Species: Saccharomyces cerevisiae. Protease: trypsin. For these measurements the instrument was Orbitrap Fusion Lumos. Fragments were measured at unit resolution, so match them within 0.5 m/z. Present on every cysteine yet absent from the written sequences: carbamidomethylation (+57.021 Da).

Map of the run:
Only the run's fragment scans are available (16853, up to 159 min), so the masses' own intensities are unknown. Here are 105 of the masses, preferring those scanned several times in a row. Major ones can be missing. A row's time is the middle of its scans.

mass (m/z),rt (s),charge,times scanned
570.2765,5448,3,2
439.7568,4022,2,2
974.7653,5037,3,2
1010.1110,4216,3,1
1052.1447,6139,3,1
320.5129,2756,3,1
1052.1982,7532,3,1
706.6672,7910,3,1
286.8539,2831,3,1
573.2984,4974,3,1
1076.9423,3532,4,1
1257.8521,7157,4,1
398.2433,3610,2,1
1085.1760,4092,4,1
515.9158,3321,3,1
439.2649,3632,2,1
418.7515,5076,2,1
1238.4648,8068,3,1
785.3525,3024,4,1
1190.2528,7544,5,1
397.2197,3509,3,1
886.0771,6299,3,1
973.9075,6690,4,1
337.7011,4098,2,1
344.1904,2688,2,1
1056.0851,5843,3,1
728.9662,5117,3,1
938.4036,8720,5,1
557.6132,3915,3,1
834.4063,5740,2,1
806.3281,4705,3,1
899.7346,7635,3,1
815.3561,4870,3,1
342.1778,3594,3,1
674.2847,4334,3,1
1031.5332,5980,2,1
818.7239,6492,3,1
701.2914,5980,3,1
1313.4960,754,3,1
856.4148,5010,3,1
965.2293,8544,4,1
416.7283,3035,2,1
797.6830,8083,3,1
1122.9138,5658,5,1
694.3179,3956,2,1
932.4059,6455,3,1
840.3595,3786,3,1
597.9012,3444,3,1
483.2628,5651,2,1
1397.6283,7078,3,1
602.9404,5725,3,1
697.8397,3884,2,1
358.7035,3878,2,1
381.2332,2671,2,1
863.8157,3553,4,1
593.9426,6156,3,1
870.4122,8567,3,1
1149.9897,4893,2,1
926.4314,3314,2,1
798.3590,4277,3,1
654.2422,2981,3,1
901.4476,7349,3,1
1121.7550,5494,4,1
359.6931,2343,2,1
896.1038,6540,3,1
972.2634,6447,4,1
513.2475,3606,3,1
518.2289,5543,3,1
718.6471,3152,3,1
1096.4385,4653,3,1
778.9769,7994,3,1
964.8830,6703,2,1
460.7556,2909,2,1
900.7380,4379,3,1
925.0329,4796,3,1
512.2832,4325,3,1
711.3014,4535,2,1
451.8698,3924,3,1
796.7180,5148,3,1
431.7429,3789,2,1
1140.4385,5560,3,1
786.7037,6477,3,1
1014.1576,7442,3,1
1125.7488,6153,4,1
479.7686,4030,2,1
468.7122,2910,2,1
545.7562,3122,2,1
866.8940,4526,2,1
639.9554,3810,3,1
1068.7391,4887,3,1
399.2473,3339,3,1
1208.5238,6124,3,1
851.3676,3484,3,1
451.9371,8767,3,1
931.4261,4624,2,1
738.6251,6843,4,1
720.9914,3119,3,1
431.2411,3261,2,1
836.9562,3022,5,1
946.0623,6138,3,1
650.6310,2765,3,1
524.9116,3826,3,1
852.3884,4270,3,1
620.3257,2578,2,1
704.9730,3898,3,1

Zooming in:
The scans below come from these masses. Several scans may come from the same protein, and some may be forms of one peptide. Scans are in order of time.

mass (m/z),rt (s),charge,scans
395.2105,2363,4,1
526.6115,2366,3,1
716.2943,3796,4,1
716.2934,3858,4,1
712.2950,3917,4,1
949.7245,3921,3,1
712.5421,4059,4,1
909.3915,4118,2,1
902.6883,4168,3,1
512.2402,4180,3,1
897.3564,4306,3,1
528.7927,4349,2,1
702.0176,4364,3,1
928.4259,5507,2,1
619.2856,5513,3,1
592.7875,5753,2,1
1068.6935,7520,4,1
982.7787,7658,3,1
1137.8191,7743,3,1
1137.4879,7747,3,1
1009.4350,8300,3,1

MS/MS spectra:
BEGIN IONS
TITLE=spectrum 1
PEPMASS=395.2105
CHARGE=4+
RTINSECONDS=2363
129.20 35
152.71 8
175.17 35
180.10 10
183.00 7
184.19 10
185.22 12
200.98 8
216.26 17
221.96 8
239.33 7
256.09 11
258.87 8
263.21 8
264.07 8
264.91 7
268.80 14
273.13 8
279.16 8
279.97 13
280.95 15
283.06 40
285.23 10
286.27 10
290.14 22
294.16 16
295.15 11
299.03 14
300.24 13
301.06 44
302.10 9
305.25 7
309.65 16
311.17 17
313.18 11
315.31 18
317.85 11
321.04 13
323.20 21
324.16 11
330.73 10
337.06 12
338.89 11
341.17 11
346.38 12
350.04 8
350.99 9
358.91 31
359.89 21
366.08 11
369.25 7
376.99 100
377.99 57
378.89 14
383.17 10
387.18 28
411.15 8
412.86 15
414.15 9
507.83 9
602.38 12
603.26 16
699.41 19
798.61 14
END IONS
What each peak is: 175.17 y1+ +R, 290.14 y2+ +D, 387.18 y3+ +P, 602.38 y5+ +SK, 699.41 y6+ +P, 216.26 b2+ +KS, 383.17 b3+ +S[+79.9663], 273.13 y2-NH3+, 369.25 y3-H2O+, 285.23 b3-H3PO4+
Top candidate: KSS[+79.9663]PATKVPSKPDR (more likely than not, 80%); KSSPAT[+79.9663]KVPSKPDR (less likely, 10%); KS[+79.9663]SPATKVPSKPDR (less likely, 10%)
Localization is not certain.

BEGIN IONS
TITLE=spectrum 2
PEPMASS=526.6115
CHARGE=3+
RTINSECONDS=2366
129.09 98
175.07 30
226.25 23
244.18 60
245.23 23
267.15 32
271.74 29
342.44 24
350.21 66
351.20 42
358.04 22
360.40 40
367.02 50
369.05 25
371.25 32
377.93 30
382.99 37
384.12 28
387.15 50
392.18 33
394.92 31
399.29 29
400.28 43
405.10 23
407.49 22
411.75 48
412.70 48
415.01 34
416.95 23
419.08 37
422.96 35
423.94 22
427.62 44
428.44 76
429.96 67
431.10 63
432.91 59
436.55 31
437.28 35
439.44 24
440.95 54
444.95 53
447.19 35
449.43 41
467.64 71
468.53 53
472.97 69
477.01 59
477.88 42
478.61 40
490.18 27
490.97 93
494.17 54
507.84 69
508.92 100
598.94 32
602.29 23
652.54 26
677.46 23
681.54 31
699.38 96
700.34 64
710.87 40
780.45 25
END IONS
What each peak is: 175.07 y1+ +R, 387.15 y3+ +PD, 602.29 y5+ +SK, 699.38 y6+ +P, 382.99 b3+ +KSS[+79.9663], 780.45 b7+, 494.17 p-H3PO4+++
Top candidate: KSS[+79.9663]PATKVPSKPDR (about even, 50%); KS[+79.9663]SPATKVPSKPDR (less likely, 35%); KSSPAT[+79.9663]KVPSKPDR (less likely, 10%)
Localization is not certain.

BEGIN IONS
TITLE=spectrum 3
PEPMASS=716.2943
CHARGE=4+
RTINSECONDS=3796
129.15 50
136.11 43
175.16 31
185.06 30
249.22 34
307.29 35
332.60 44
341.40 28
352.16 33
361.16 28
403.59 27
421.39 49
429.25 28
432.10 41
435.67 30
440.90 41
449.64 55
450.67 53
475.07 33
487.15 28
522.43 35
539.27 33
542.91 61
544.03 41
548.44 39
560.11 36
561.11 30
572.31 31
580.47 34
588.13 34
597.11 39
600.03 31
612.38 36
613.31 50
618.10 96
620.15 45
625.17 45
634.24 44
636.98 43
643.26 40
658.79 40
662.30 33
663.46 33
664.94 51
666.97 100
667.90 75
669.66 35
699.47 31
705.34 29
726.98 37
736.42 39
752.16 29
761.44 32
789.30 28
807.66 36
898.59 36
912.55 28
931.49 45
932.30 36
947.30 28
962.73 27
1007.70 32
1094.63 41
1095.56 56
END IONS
What each peak is: 175.16 y1+ +R, 432.10 y4+ +AVS, 403.59 y7++ +EDE, 487.15 y8++ +S[+79.9663], 947.30 y16++, 789.30 y21+++, 613.31 b5+, 307.29 b5++, 421.39 b7++ +NN, 449.64 b8++ +G, 542.91 b10++ +AD, 931.49 y9-H3PO4+, 962.73 y18-H3PO4++, 705.34 b13-H2O++, 129.15 a1+, 361.16 y3+ or b3+, 136.11 imm Y
Top candidate: RGM[+15.9949]HDNNGADLDDKDYGS[+79.9663]EDEAVSR (about even, 55%); RGM[+15.9949]HDNNGADLDDKDY[+79.9663]GSEDEAVSR (about even, 40%)
Localization is not certain.

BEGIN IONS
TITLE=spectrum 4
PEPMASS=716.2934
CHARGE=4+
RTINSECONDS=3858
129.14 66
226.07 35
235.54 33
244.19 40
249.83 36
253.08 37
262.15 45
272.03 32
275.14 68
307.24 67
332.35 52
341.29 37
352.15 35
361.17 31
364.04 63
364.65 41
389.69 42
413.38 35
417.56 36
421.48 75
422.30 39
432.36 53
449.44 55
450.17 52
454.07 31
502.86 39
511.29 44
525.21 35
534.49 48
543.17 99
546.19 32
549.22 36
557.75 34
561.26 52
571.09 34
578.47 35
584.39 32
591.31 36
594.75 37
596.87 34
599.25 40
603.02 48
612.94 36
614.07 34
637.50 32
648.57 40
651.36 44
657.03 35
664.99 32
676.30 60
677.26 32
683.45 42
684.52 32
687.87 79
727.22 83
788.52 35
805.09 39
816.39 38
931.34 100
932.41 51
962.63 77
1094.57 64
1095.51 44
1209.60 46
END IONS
What each peak is: 262.15 y2+ +SR, 432.36 y4+ +AV, 561.26 y5+ +E, 676.30 y6+ +D, 249.83 b4++, 307.24 b5++ +D, 727.22 b6+ +N, 657.03 b12++, 931.34 y9-H3PO4+, 129.14 a1+, 361.17 y3+ or b3+, 677.26 y6+ isotope, 932.41 y9-H3PO4+ isotope
Top candidate: RGM[+15.9949]HDNNGADLDDKDYGS[+79.9663]EDEAVSR (highly likely, 85%); RGM[+15.9949]HDNNGADLDDKDY[+79.9663]GSEDEAVSR (less likely, 10%)
Localization is not certain.

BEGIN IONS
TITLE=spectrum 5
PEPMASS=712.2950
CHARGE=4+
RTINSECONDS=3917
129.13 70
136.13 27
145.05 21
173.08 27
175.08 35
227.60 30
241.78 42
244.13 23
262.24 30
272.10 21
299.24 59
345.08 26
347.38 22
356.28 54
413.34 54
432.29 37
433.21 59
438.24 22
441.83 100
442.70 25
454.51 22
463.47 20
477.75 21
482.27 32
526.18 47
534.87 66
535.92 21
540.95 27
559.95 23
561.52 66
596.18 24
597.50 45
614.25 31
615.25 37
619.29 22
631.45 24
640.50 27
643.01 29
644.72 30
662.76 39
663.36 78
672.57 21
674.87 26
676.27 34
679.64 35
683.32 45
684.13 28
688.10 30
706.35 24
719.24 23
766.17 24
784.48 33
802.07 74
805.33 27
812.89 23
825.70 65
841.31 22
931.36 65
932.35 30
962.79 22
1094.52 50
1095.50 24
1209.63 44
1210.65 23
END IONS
Against scan 4, the neutral mass is about 15.99 Da lighter. Shared peaks include that scan's y2+, y4+, y5+ and y6+. Moved by the same mass, divided by the ion's charge: that scan's b4++ to 241.78, b5++ to 299.24.
What each peak is: 175.08 y1+ +R, 262.24 y2+ +S, 432.29 y4+ +AV, 561.52 y5+ +E, 676.27 y6+ +D, 805.33 y7+ +E, 674.87 y18+++, 173.08 b3++ +RGM, 482.27 b4+ +H, 241.78 b4++, 597.50 b5+ +D, 299.24 b5++, 356.28 b6++ +N, 413.34 b7++ +N, 441.83 b8++ +G, 534.87 b10++ +AD, 433.21 b12+++ +LD, 706.35 b13++ +D, 1209.63 y11-H3PO4+, 784.48 y14-H3PO4++, 841.31 y15-H3PO4++, 962.79 y18-H3PO4++, 129.13 a1+, 1094.52 b20-H3PO4++ or y10-H3PO4+, 688.10 p-H3PO4++++, 136.13 imm Y, 1210.65 y11-H3PO4+ isotope
Top candidate: RGMHDNNGADLDDKDYGS[+79.9663]EDEAVSR (highly likely, 95%)

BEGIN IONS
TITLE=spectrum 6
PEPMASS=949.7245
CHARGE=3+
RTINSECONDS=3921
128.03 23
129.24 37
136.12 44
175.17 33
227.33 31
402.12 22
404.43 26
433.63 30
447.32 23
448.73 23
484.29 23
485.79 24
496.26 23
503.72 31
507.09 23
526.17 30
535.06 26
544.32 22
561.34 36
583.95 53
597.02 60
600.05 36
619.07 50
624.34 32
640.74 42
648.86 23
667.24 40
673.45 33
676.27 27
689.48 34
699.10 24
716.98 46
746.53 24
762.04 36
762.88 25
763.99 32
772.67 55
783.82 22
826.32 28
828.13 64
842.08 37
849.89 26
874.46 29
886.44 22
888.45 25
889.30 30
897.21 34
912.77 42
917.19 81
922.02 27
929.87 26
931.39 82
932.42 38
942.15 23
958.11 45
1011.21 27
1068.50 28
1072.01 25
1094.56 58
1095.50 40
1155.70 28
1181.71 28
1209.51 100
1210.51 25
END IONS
What each peak is: 175.17 y1+ +R, 561.34 y5+, 676.27 y6+ +D, 535.06 b10++, 1181.71 b11+ +L, 648.86 b12++ +D, 828.13 b15++ +DKD, 544.32 y5-NH3+, 874.46 y8-H3PO4+, 931.39 y9-H3PO4+, 1209.51 y11-H3PO4+, 129.24 a1+, 597.02 y10++ or b5+, 1011.21 y18++ or y9-H2O+, 1068.50 b10+ or y19++, 1094.56 b20-H3PO4++ or y10-H3PO4+, 917.19 p-H3PO4+++, 136.12 imm Y, 932.42 y9-H3PO4+ isotope, 1210.51 y11-H3PO4+ isotope
Top candidate: RGMHDNNGADLDDKDYGS[+79.9663]EDEAVSR isolated at M+1 (highly likely, 90%)

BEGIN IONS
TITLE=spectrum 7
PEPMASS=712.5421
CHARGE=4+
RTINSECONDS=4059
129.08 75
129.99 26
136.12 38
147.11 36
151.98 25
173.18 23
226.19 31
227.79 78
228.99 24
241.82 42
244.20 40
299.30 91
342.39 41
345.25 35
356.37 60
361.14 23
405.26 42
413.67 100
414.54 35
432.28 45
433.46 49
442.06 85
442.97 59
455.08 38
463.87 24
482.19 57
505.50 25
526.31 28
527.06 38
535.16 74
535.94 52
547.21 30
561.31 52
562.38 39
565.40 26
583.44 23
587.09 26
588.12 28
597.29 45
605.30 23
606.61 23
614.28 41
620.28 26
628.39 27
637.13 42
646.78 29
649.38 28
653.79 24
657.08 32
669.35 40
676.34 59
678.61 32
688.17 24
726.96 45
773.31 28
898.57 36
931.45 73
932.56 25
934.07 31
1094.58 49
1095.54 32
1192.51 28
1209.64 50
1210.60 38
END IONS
Against scan 5, the neutral mass is about 0.99 Da heavier. Recurring here: that scan's b5+, b5++, b6++, b7++, b10++, y4+, y5+ and y6+.
What each peak is: 361.14 y3+ +VSR, 432.28 y4+ +A, 561.31 y5+ +E, 676.34 y6+ +D, 1192.51 y10+, 345.25 b3+ +RGM, 173.18 b3++, 482.19 b4+ +H, 241.82 b4++, 597.29 b5+ +D, 299.30 b5++, 356.37 b6++ +N, 413.67 b7++ +N[+0.9840], 535.16 b10++ +GAD, 649.38 b12++ +LD, 931.45 y9-H3PO4+, 605.30 y11-H3PO4++, 726.96 y13-H3PO4++, 898.57 y16-H3PO4++, 934.07 y17-H3PO4++, 129.08 a1+, 688.17 p-H3PO4++++, 136.12 imm Y, 932.56 y9-H3PO4+ isotope
Top candidate: RGMHDNN[+0.9840]GADLDDKDYGS[+79.9663]EDEAVSR (more likely than not, 80%); RGMHDN[+0.9840]NGADLDDKDYGS[+79.9663]EDEAVSR (less likely, 10%)

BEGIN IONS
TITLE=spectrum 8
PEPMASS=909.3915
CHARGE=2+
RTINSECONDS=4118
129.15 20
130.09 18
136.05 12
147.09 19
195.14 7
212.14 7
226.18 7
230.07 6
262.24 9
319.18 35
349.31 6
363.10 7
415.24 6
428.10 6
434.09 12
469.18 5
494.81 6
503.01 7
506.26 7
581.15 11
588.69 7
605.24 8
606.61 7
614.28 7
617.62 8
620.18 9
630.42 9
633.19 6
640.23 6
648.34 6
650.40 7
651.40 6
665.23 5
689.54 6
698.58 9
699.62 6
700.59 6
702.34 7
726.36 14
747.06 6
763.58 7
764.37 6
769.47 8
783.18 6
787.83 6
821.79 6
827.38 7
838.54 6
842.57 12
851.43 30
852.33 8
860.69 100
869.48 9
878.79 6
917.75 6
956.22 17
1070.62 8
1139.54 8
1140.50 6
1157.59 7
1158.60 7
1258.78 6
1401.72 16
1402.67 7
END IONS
What each peak is: 147.09 y1+ +K, 262.24 y2+ +D, 319.18 y3+ +G, 434.09 y4+ +D, 581.15 y5+ +F, 726.36 b6+, 827.38 b7+ +T, 956.22 b8+ +E, 1070.62 b9+ +N, 650.40 y6-H3PO4+, 349.31 b3-H2O+, 1139.54 b10-H3PO4+, 1401.72 b12-H3PO4+, 226.18 a2+, 129.15 a1+ or y1-H2O+, 860.69 p-H3PO4++, 1140.50 b10-H3PO4+ isotope, 1402.67 b12-H3PO4+ isotope
Top candidate: RPLETETENS[+79.9663]FDGDK (almost certain, 99%)

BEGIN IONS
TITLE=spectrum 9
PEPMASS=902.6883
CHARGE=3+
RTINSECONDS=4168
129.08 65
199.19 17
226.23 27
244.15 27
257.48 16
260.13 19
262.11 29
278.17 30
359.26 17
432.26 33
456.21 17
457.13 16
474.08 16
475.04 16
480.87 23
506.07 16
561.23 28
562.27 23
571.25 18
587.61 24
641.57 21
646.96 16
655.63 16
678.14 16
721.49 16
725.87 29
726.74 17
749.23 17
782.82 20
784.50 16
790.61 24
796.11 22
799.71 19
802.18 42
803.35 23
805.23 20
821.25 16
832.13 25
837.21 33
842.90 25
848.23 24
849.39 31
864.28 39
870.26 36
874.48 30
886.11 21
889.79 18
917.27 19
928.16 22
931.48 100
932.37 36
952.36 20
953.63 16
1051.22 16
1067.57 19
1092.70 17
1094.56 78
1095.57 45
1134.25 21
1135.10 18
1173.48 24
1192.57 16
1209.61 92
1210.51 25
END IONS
Compared with scan 4, the neutral mass is about 156.10 Da lighter. The peaks in common include scan 4's y2+, y4+ and y5+. Moved by the same mass: that scan's b6+ to 571.25 (b5+ here).
What each peak is: 262.11 y2+ +SR, 432.26 y4+ +AV, 561.23 y5+ +E, 805.23 y7+ +ED, 1192.57 y10+ +YGS[+79.9663], 889.79 y15++, 571.25 b5+, 928.16 b9+, 1173.48 b21++, 244.15 y2-H2O+, 874.48 y8-H3PO4+, 931.48 y9-H3PO4+, 1094.56 y10-H3PO4+, 1209.61 y11-H3PO4+, 784.50 y14-H3PO4++, 802.18 y22-H3PO4+++, 870.26 p-H3PO4+++, 932.37 y9-H3PO4+ isotope, 1095.57 y10-H3PO4+ isotope, 1210.51 y11-H3PO4+ isotope
Top candidate: GM[+15.9949]HDNNGADLDDKDYGS[+79.9663]EDEAVSR (almost certain, 99%)

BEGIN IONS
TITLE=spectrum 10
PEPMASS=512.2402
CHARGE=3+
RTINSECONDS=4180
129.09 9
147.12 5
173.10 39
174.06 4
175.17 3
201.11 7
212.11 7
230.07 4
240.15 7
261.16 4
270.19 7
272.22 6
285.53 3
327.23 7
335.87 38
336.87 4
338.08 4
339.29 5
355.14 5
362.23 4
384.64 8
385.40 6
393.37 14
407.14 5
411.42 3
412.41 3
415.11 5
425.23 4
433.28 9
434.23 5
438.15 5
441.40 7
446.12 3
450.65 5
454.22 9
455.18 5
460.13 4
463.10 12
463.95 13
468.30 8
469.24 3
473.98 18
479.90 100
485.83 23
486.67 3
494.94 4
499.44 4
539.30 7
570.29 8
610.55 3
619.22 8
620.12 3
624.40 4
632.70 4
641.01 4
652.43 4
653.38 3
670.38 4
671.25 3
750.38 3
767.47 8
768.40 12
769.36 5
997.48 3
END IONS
What each peak is: 147.12 y1+ +K, 261.16 y2+ +N, 362.23 y3+ +T, 433.28 y4+ +A, 570.29 y5+ +H, 768.40 y7+ +PT, 997.48 y9+ +DN, 201.11 b2+ +SL, 425.23 b4+ +S[+79.9663]G, 767.47 b7+ +IDN, 129.09 y1-H2O+, 270.19 b3-H3PO4+, 407.14 b4-H2O+, 173.10 a2+, 479.90 p-H3PO4+++, 769.36 y7+ isotope
Top candidate: SLS[+79.9663]GIDNPTHATNK (highly likely, 90%); S[+79.9663]LSGIDNPTHATNK (less likely, 10%)
Localization is not certain.

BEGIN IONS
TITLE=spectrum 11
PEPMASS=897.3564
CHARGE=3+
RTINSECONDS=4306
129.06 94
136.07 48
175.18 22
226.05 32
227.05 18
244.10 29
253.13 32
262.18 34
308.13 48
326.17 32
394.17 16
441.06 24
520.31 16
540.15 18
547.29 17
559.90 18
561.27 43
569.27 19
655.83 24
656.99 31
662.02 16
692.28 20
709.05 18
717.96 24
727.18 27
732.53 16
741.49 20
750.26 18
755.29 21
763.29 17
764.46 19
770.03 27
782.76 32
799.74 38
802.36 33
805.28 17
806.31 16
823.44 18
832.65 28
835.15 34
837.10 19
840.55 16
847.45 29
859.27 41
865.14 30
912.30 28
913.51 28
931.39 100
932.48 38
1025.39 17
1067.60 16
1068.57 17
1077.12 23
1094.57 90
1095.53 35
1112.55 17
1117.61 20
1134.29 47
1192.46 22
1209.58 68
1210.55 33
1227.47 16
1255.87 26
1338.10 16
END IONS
Compared with scan 9, the neutral mass is about 16.00 Da lighter. The peaks in common include that scan's y2+, y5+, y7+ and y10+. Shifted by that mass: that scan's b9+ to 912.30.
What each peak is: 175.18 y1+ +R, 262.18 y2+ +S, 561.27 y5+ +EAV, 805.28 y7+ +ED, 1192.46 y10+ +YGS[+79.9663], 655.83 y17+++, 1068.57 y19++ +NG, 326.17 b3+ +GMH, 441.06 b4+ +D, 912.30 b9+, 1025.39 b10+ +L, 692.28 b13++ +DDK, 750.26 b14++ +D, 244.10 y2-H2O+, 931.39 y9-H3PO4+, 1094.57 y10-H3PO4+, 727.18 y13-H3PO4++, 1134.29 y21-H3PO4++, 308.13 b3-H2O+, 1112.55 a11+, 1209.58 b23-H3PO4++ or y11-H3PO4+, 865.14 p-H3PO4+++, 136.07 imm Y, 932.48 y9-H3PO4+ isotope, 1095.53 y10-H3PO4+ isotope
Top candidate: GMHDNNGADLDDKDYGS[+79.9663]EDEAVSR (almost certain, 99%)

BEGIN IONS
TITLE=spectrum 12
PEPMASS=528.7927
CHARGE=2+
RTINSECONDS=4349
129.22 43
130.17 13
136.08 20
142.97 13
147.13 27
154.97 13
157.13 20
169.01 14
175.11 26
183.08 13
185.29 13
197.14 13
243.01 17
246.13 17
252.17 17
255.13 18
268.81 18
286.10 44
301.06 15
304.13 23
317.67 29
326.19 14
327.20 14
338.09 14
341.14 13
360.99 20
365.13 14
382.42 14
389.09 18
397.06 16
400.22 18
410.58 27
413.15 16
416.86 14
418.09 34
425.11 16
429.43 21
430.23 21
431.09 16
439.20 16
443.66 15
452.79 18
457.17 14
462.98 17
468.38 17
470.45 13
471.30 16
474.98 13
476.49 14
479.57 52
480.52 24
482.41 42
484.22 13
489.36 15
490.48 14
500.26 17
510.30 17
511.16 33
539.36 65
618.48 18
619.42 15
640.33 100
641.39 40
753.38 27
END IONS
What each peak is: 482.41 y4+, 539.36 y5+ +G, 640.33 y6+ +T, 753.38 y7+ +I, 304.13 b3+ +SSE, 286.10 b3-H2O+, 500.26 b5-H2O+, 147.13 a2+, 157.13 y1-H2O+ or b2-H2O+, 175.11 b2+ or y1+, 641.39 y6+ isotope
Top candidate: SSEITGPPLR (almost certain, 99%)

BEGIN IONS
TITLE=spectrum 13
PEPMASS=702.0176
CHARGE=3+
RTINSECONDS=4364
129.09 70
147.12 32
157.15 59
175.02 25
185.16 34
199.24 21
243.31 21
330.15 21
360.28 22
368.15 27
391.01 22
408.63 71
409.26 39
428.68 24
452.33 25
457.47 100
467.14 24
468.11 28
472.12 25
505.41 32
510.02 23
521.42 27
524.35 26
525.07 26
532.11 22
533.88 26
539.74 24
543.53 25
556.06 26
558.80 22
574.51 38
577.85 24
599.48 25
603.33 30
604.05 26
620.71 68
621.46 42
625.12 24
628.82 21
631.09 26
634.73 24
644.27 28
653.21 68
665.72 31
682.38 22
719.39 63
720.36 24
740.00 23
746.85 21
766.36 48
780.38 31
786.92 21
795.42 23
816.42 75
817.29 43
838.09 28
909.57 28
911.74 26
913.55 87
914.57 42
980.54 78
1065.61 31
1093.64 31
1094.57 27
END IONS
What each peak is: 147.12 y1+ +K, 521.42 y5+, 719.39 y7+ +PT, 360.28 y7++, 816.42 y8+ +P, 913.55 y9+ +P, 457.47 y9++, 185.16 b2+ +AL, 539.74 b9++, 129.09 y1-H2O+, 157.15 a2+, 780.38 b7-NH3+ or y14-H2O++, 720.36 y7+ isotope, 817.29 y8+ isotope, 914.57 y9+ isotope
Top candidate: ALNNNNRNS[+79.9663]IPPPTISSSK (almost certain, 99%)

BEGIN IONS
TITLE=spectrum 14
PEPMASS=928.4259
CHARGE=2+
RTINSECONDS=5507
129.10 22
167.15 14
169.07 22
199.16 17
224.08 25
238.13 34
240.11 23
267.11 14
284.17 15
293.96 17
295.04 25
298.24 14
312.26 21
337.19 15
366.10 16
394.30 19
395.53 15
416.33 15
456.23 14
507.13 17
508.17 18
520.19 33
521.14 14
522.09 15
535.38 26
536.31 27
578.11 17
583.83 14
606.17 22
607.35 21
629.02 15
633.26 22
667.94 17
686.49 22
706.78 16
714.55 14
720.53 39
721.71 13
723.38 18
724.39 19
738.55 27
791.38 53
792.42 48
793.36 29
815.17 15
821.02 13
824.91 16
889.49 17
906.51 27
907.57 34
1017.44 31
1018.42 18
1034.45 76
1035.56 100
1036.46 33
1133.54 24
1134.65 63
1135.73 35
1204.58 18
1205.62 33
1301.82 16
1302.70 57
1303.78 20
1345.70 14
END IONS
What each peak is: 520.19 y5+, 720.53 y7+ +SI, 791.38 y8+ +A, 906.51 y9+ +D, 1034.45 y10+ +Q, 1133.54 y11+ +V, 1204.58 y12+ +A, 1017.44 y10-NH3+, 714.55 y15-H3PO4++, 456.23 b5-H3PO4+, 723.38 b8-H3PO4+, 633.26 b6-H2O+ or y6+, 521.14 y5+ isotope, 721.71 y7+ isotope, 1018.42 y10-NH3+ isotope
Top candidate: ESLGS[+79.9663]PAVQDASISSGNR isolated at M+1 (about even, 55%); ES[+79.9663]LGSPAVQDASISSGNR isolated at M+1 (about even, 40%)
Localization is not certain.

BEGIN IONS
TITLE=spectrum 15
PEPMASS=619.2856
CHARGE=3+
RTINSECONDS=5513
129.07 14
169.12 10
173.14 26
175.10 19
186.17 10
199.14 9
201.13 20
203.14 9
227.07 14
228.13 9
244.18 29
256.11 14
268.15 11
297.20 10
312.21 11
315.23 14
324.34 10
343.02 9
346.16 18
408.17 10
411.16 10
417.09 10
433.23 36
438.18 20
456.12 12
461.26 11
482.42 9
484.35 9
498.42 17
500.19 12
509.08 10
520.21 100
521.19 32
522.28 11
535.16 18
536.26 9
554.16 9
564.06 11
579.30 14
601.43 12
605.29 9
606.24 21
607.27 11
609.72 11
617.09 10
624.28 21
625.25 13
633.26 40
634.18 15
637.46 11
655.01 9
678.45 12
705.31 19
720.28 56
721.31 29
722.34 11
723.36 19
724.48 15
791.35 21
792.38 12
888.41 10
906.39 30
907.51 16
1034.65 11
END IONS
What each peak is: 175.10 y1+ +R, 346.16 y3+ +GN, 433.23 y4+ +S, 520.21 y5+ +S, 633.26 y6+ +I, 720.28 y7+ +S, 791.35 y8+ +A, 906.39 y9+ +D, 554.16 b5+, 312.21 b3-H3PO4+, 456.12 b5-H3PO4+, 624.28 b7-H3PO4+, 723.36 b8-H3PO4+ or y15++, 521.19 y5+ isotope, 634.18 y6+ isotope, 721.31 y7+ isotope, 792.38 y8+ isotope, 907.51 y9+ isotope
Top candidate: ES[+79.9663]LGSPAVQDASISSGNR isolated at M+1 (more likely than not, 65%); ESLGS[+79.9663]PAVQDASISSGNR isolated at M+1 (less likely, 30%)
Localization is not certain.

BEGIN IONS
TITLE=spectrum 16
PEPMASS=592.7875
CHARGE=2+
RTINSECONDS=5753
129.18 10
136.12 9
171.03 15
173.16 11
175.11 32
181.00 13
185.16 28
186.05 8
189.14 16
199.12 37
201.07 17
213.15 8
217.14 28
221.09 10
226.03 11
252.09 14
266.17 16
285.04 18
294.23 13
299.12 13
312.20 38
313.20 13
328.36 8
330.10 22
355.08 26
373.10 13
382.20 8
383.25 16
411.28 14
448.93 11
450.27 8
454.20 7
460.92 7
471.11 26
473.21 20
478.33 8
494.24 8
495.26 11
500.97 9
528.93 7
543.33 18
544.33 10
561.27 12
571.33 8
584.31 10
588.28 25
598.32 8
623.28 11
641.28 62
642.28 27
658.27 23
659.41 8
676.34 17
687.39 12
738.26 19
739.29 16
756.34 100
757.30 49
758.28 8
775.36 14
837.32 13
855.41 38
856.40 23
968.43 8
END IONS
What each peak is: 175.11 y1+ +R, 641.28 y5+, 756.34 y6+ +D, 213.15 b2+ +VL, 328.36 b3+ +D, 623.28 y5-H2O+, 312.20 y5-H2O++, 658.27 y6-H3PO4+, 738.26 y6-H2O+, 494.24 y9-H3PO4++, 411.28 b4-H2O+, 185.16 a2+, 543.33 y5-H3PO4+ or y9++, 642.28 y5+ isotope, 659.41 y6-H3PO4+ isotope, 757.30 y6+ isotope
Top candidate: VLDTDSS[+79.9663]VLR (about even, 50%); VLDTDS[+79.9663]SVLR (less likely, 20%)
Localization is not certain.

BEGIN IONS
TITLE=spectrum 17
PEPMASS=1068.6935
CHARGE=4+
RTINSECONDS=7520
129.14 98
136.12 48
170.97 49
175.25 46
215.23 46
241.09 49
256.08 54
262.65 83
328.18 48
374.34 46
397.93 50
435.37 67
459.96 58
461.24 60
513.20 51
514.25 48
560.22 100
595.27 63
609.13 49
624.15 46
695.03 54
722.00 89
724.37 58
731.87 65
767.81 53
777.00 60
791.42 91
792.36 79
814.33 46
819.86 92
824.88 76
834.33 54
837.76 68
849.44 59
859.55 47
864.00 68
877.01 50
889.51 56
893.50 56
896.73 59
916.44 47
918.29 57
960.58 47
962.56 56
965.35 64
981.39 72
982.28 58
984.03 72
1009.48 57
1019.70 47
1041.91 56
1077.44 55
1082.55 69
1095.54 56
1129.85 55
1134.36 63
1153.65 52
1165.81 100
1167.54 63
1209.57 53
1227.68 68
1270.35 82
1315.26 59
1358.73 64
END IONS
What each peak is: 175.25 y1+ +R, 461.24 y4+ +AQS, 560.22 y5+ +V, 981.39 y8+ +EEY, 1358.73 y11+ +DDF, 1134.36 y27+++, 129.14 b2++ +QK, 791.42 b12++, 136.12 imm Y
Top candidate: QKQEIDEEERES[+79.9663]DEEEEEEDVDIDDFEEYVAQSR isolated at M+1 (more likely than not, 75%)

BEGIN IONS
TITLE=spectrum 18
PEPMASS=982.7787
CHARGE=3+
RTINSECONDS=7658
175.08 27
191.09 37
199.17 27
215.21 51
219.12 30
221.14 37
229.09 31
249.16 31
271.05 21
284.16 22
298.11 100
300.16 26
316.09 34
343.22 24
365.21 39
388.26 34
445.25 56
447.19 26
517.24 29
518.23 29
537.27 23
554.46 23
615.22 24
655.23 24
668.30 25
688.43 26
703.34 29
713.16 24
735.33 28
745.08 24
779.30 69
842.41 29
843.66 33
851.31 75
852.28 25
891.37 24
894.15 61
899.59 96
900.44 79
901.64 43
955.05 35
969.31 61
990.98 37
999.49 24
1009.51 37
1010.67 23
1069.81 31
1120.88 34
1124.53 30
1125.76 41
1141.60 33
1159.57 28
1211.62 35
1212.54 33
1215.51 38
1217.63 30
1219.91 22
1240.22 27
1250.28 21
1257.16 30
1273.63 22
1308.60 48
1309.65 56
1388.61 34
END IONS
What each peak is: 175.08 y1+ +R, 447.19 y4+ +ANS, 779.30 y7+ +NFA, 894.15 y8+ +D, 1009.51 y9+ +D, 1124.53 y10+ +D, 1211.62 y11+ +S, 1308.60 y12+ +P, 219.12 b2+ +AF, 851.31 b7+, 969.31 b17++, 1141.60 b20++ +DDN, 999.49 y19-H3PO4++, 191.09 a2+, 1215.51 b21++ or b11-H3PO4+, 852.28 b7+ isotope, 1010.67 y9+ isotope, 1212.54 y11+ isotope
Top candidate: AFESFLRPPST[+79.9663]PDLPSDDDNFAANSR (about even, 50%); AFESFLRPPS[+79.9663]TPDLPSDDDNFAANSR (less likely, 35%); AFES[+79.9663]FLRPPSTPDLPSDDDNFAANSR (less likely, 10%)
Localization is not certain.

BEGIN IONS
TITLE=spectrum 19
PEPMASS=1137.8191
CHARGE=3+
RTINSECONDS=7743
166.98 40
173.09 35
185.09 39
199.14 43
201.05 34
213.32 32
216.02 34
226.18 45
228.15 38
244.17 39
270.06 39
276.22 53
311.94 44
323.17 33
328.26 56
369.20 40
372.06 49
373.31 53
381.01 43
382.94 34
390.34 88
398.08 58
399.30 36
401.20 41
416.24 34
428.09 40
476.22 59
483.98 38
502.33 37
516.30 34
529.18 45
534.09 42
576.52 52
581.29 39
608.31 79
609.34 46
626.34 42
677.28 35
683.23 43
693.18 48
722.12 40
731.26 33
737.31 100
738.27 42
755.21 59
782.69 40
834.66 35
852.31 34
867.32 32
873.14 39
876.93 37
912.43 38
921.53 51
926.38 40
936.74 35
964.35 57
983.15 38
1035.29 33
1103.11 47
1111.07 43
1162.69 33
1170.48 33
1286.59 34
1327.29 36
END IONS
What each peak is: 276.22 y2+ +EK, 390.34 y3+ +N, 608.31 y5+ +AF, 737.31 y6+ +E, 964.35 y8+ +NI, 1035.29 y9+ +A, 416.24 b4+, 529.18 b5+ +L, 626.34 b6+ +P, 738.27 y6+ isotope
Top candidate: QASELPSSFDVNEGDGSES[+79.9663]EETANIEAFNEK isolated at M+1 (less likely, 30%); QASELPSSFDVNEGDGS[+79.9663]ESEETANIEAFNEK isolated at M+1 (less likely, 20%); QASELPSSFDVNEGDGSESEET[+79.9663]ANIEAFNEK isolated at M+1 (less likely, 15%); QASELPS[+79.9663]SFDVNEGDGSESEETANIEAFNEK isolated at M+1 (less likely, 10%)
Localization is not certain.

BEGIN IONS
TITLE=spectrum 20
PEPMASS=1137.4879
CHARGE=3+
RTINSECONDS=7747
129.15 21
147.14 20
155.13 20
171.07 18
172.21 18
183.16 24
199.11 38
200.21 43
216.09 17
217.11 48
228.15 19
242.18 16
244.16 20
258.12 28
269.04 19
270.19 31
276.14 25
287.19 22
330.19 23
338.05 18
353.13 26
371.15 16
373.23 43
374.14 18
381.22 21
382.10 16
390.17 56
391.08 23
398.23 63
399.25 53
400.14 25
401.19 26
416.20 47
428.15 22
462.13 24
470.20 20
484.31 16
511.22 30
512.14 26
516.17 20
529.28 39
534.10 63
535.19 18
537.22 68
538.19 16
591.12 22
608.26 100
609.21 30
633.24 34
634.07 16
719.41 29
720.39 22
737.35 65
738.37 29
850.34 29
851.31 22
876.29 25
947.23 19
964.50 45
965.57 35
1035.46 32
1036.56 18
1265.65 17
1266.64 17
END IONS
What each peak is: 147.14 y1+ +K, 276.14 y2+ +E, 390.17 y3+ +N, 537.22 y4+ +F, 608.26 y5+ +A, 737.35 y6+ +E, 850.34 y7+ +I, 964.50 y8+ +N, 1035.46 y9+ +A, 1265.65 y11+ +ET, 633.24 y11++, 200.21 b2+ +QA, 287.19 b3+ +S, 416.20 b4+ +E, 529.28 b5+ +L, 129.15 y1-H2O+, 258.12 y2-H2O+, 719.41 y6-H2O+, 183.16 b2-NH3+, 511.22 b5-H2O+, 269.04 b3-H2O+ or y4++, 538.19 y4+ isotope, 609.21 y5+ isotope, 738.37 y6+ isotope, 1036.56 y9+ isotope
Top candidate: QASELPSS[+79.9663]FDVNEGDGSESEETANIEAFNEK (about even, 40%); QASELPS[+79.9663]SFDVNEGDGSESEETANIEAFNEK (less likely, 25%); QASELPSSFDVNEGDGSES[+79.9663]EETANIEAFNEK (less likely, 10%); QASELPSSFDVNEGDGS[+79.9663]ESEETANIEAFNEK (less likely, 10%)
Localization is not certain.

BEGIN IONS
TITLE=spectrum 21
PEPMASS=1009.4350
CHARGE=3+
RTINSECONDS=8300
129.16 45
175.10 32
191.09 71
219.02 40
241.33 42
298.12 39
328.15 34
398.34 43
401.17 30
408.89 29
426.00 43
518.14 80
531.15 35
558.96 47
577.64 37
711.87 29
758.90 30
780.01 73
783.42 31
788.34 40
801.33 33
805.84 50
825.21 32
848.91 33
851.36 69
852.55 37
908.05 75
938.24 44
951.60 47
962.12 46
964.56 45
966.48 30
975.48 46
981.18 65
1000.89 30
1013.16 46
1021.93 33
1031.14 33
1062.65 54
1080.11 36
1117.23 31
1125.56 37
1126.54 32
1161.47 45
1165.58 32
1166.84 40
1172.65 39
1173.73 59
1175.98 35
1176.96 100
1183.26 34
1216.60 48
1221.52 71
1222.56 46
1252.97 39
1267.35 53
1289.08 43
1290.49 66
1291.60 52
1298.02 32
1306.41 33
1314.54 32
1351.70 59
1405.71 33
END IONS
What each peak is: 175.10 y1+ +R, 518.14 y5+, 1166.84 y20++, 219.02 b2+ +AF, 851.36 b7+, 191.09 a2+, 1290.49 b22++ or y12-H3PO4+, 852.55 b7+ isotope
Top candidate: AFESFLRPPST[+79.9663]PDLPS[+79.9663]DDDNFAANSR (less likely, 25%); AFESFLRPPS[+79.9663]T[+79.9663]PDLPSDDDNFAANSR (less likely, 25%); AFESFLRPPS[+79.9663]TPDLPS[+79.9663]DDDNFAANSR (less likely, 10%); AFES[+79.9663]FLRPPST[+79.9663]PDLPSDDDNFAANSR (less likely, 10%)
Localization is not certain.

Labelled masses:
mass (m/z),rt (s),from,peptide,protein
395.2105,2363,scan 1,KSS[+79.9663]PATKVPSKPDR (site uncertain),SPT16
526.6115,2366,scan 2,KSS[+79.9663]PATKVPSKPDR (site uncertain),SPT16
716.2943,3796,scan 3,RGM[+15.9949]HDNNGADLDDKDYGS[+79.9663]EDEAVSR (site uncertain),SAS10
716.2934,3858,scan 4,RGM[+15.9949]HDNNGADLDDKDYGS[+79.9663]EDEAVSR (site uncertain),SAS10
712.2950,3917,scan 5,RGMHDNNGADLDDKDYGS[+79.9663]EDEAVSR,SAS10
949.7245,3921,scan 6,RGMHDNNGADLDDKDYGS[+79.9663]EDEAVSR isolated at M+1,SAS10
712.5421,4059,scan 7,RGMHDNN[+0.9840]GADLDDKDYGS[+79.9663]EDEAVSR (uncertain),SAS10
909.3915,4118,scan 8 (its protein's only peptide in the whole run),RPLETETENS[+79.9663]FDGDK,DRN1 (rests on one peptide)
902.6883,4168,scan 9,GM[+15.9949]HDNNGADLDDKDYGS[+79.9663]EDEAVSR,SAS10
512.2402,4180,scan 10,SLS[+79.9663]GIDNPTHATNK (site uncertain),GIS4
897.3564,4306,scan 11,GMHDNNGADLDDKDYGS[+79.9663]EDEAVSR,SAS10
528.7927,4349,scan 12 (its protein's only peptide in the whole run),SSEITGPPLR,DAL7 (rests on one peptide)
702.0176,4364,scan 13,ALNNNNRNS[+79.9663]IPPPTISSSK,GIS4
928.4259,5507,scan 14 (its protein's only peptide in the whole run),ESLGS[+79.9663]PAVQDASISSGNR isolated at M+1 (site uncertain),ACK1 (rests on one peptide)
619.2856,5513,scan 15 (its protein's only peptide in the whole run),ES[+79.9663]LGSPAVQDASISSGNR isolated at M+1 (site uncertain),ACK1 (rests on one peptide)
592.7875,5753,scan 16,VLDTDSS[+79.9663]VLR (only a guess),"YLR149C, if the peptide is right"
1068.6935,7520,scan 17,QKQEIDEEERES[+79.9663]DEEEEEEDVDIDDFEEYVAQSR isolated at M+1 (uncertain),"SAS10, if the peptide is right"
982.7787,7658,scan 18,AFESFLRPPST[+79.9663]PDLPSDDDNFAANSR (site uncertain),YLR149C
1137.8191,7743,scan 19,QASELPSSFDVNEGDGSES[+79.9663]EETANIEAFNEK isolated at M+1 (only a guess),"SAS10, if the peptide is right"
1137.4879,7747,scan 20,QASELPSS[+79.9663]FDVNEGDGSESEETANIEAFNEK (site uncertain),SAS10
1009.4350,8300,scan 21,AFESFLRPPST[+79.9663]PDLPS[+79.9663]DDDNFAANSR (only a guess),"YLR149C, if the peptide is right"

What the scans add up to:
- Scans 3, 4, 5, 6, 7, 9, 11 and 20: 3 peptides of Something about silencing protein 10 (SAS10, Q12136). These scans cover residues 298-328 and 460-484 of its 610 residues. Scans 17 and 19 may belong here too.
- Scans 10 and 13: 2 peptides of Protein GIS4 (GIS4, Q04233). These scans cover residues 145-163 and 729-742 of its 774 residues.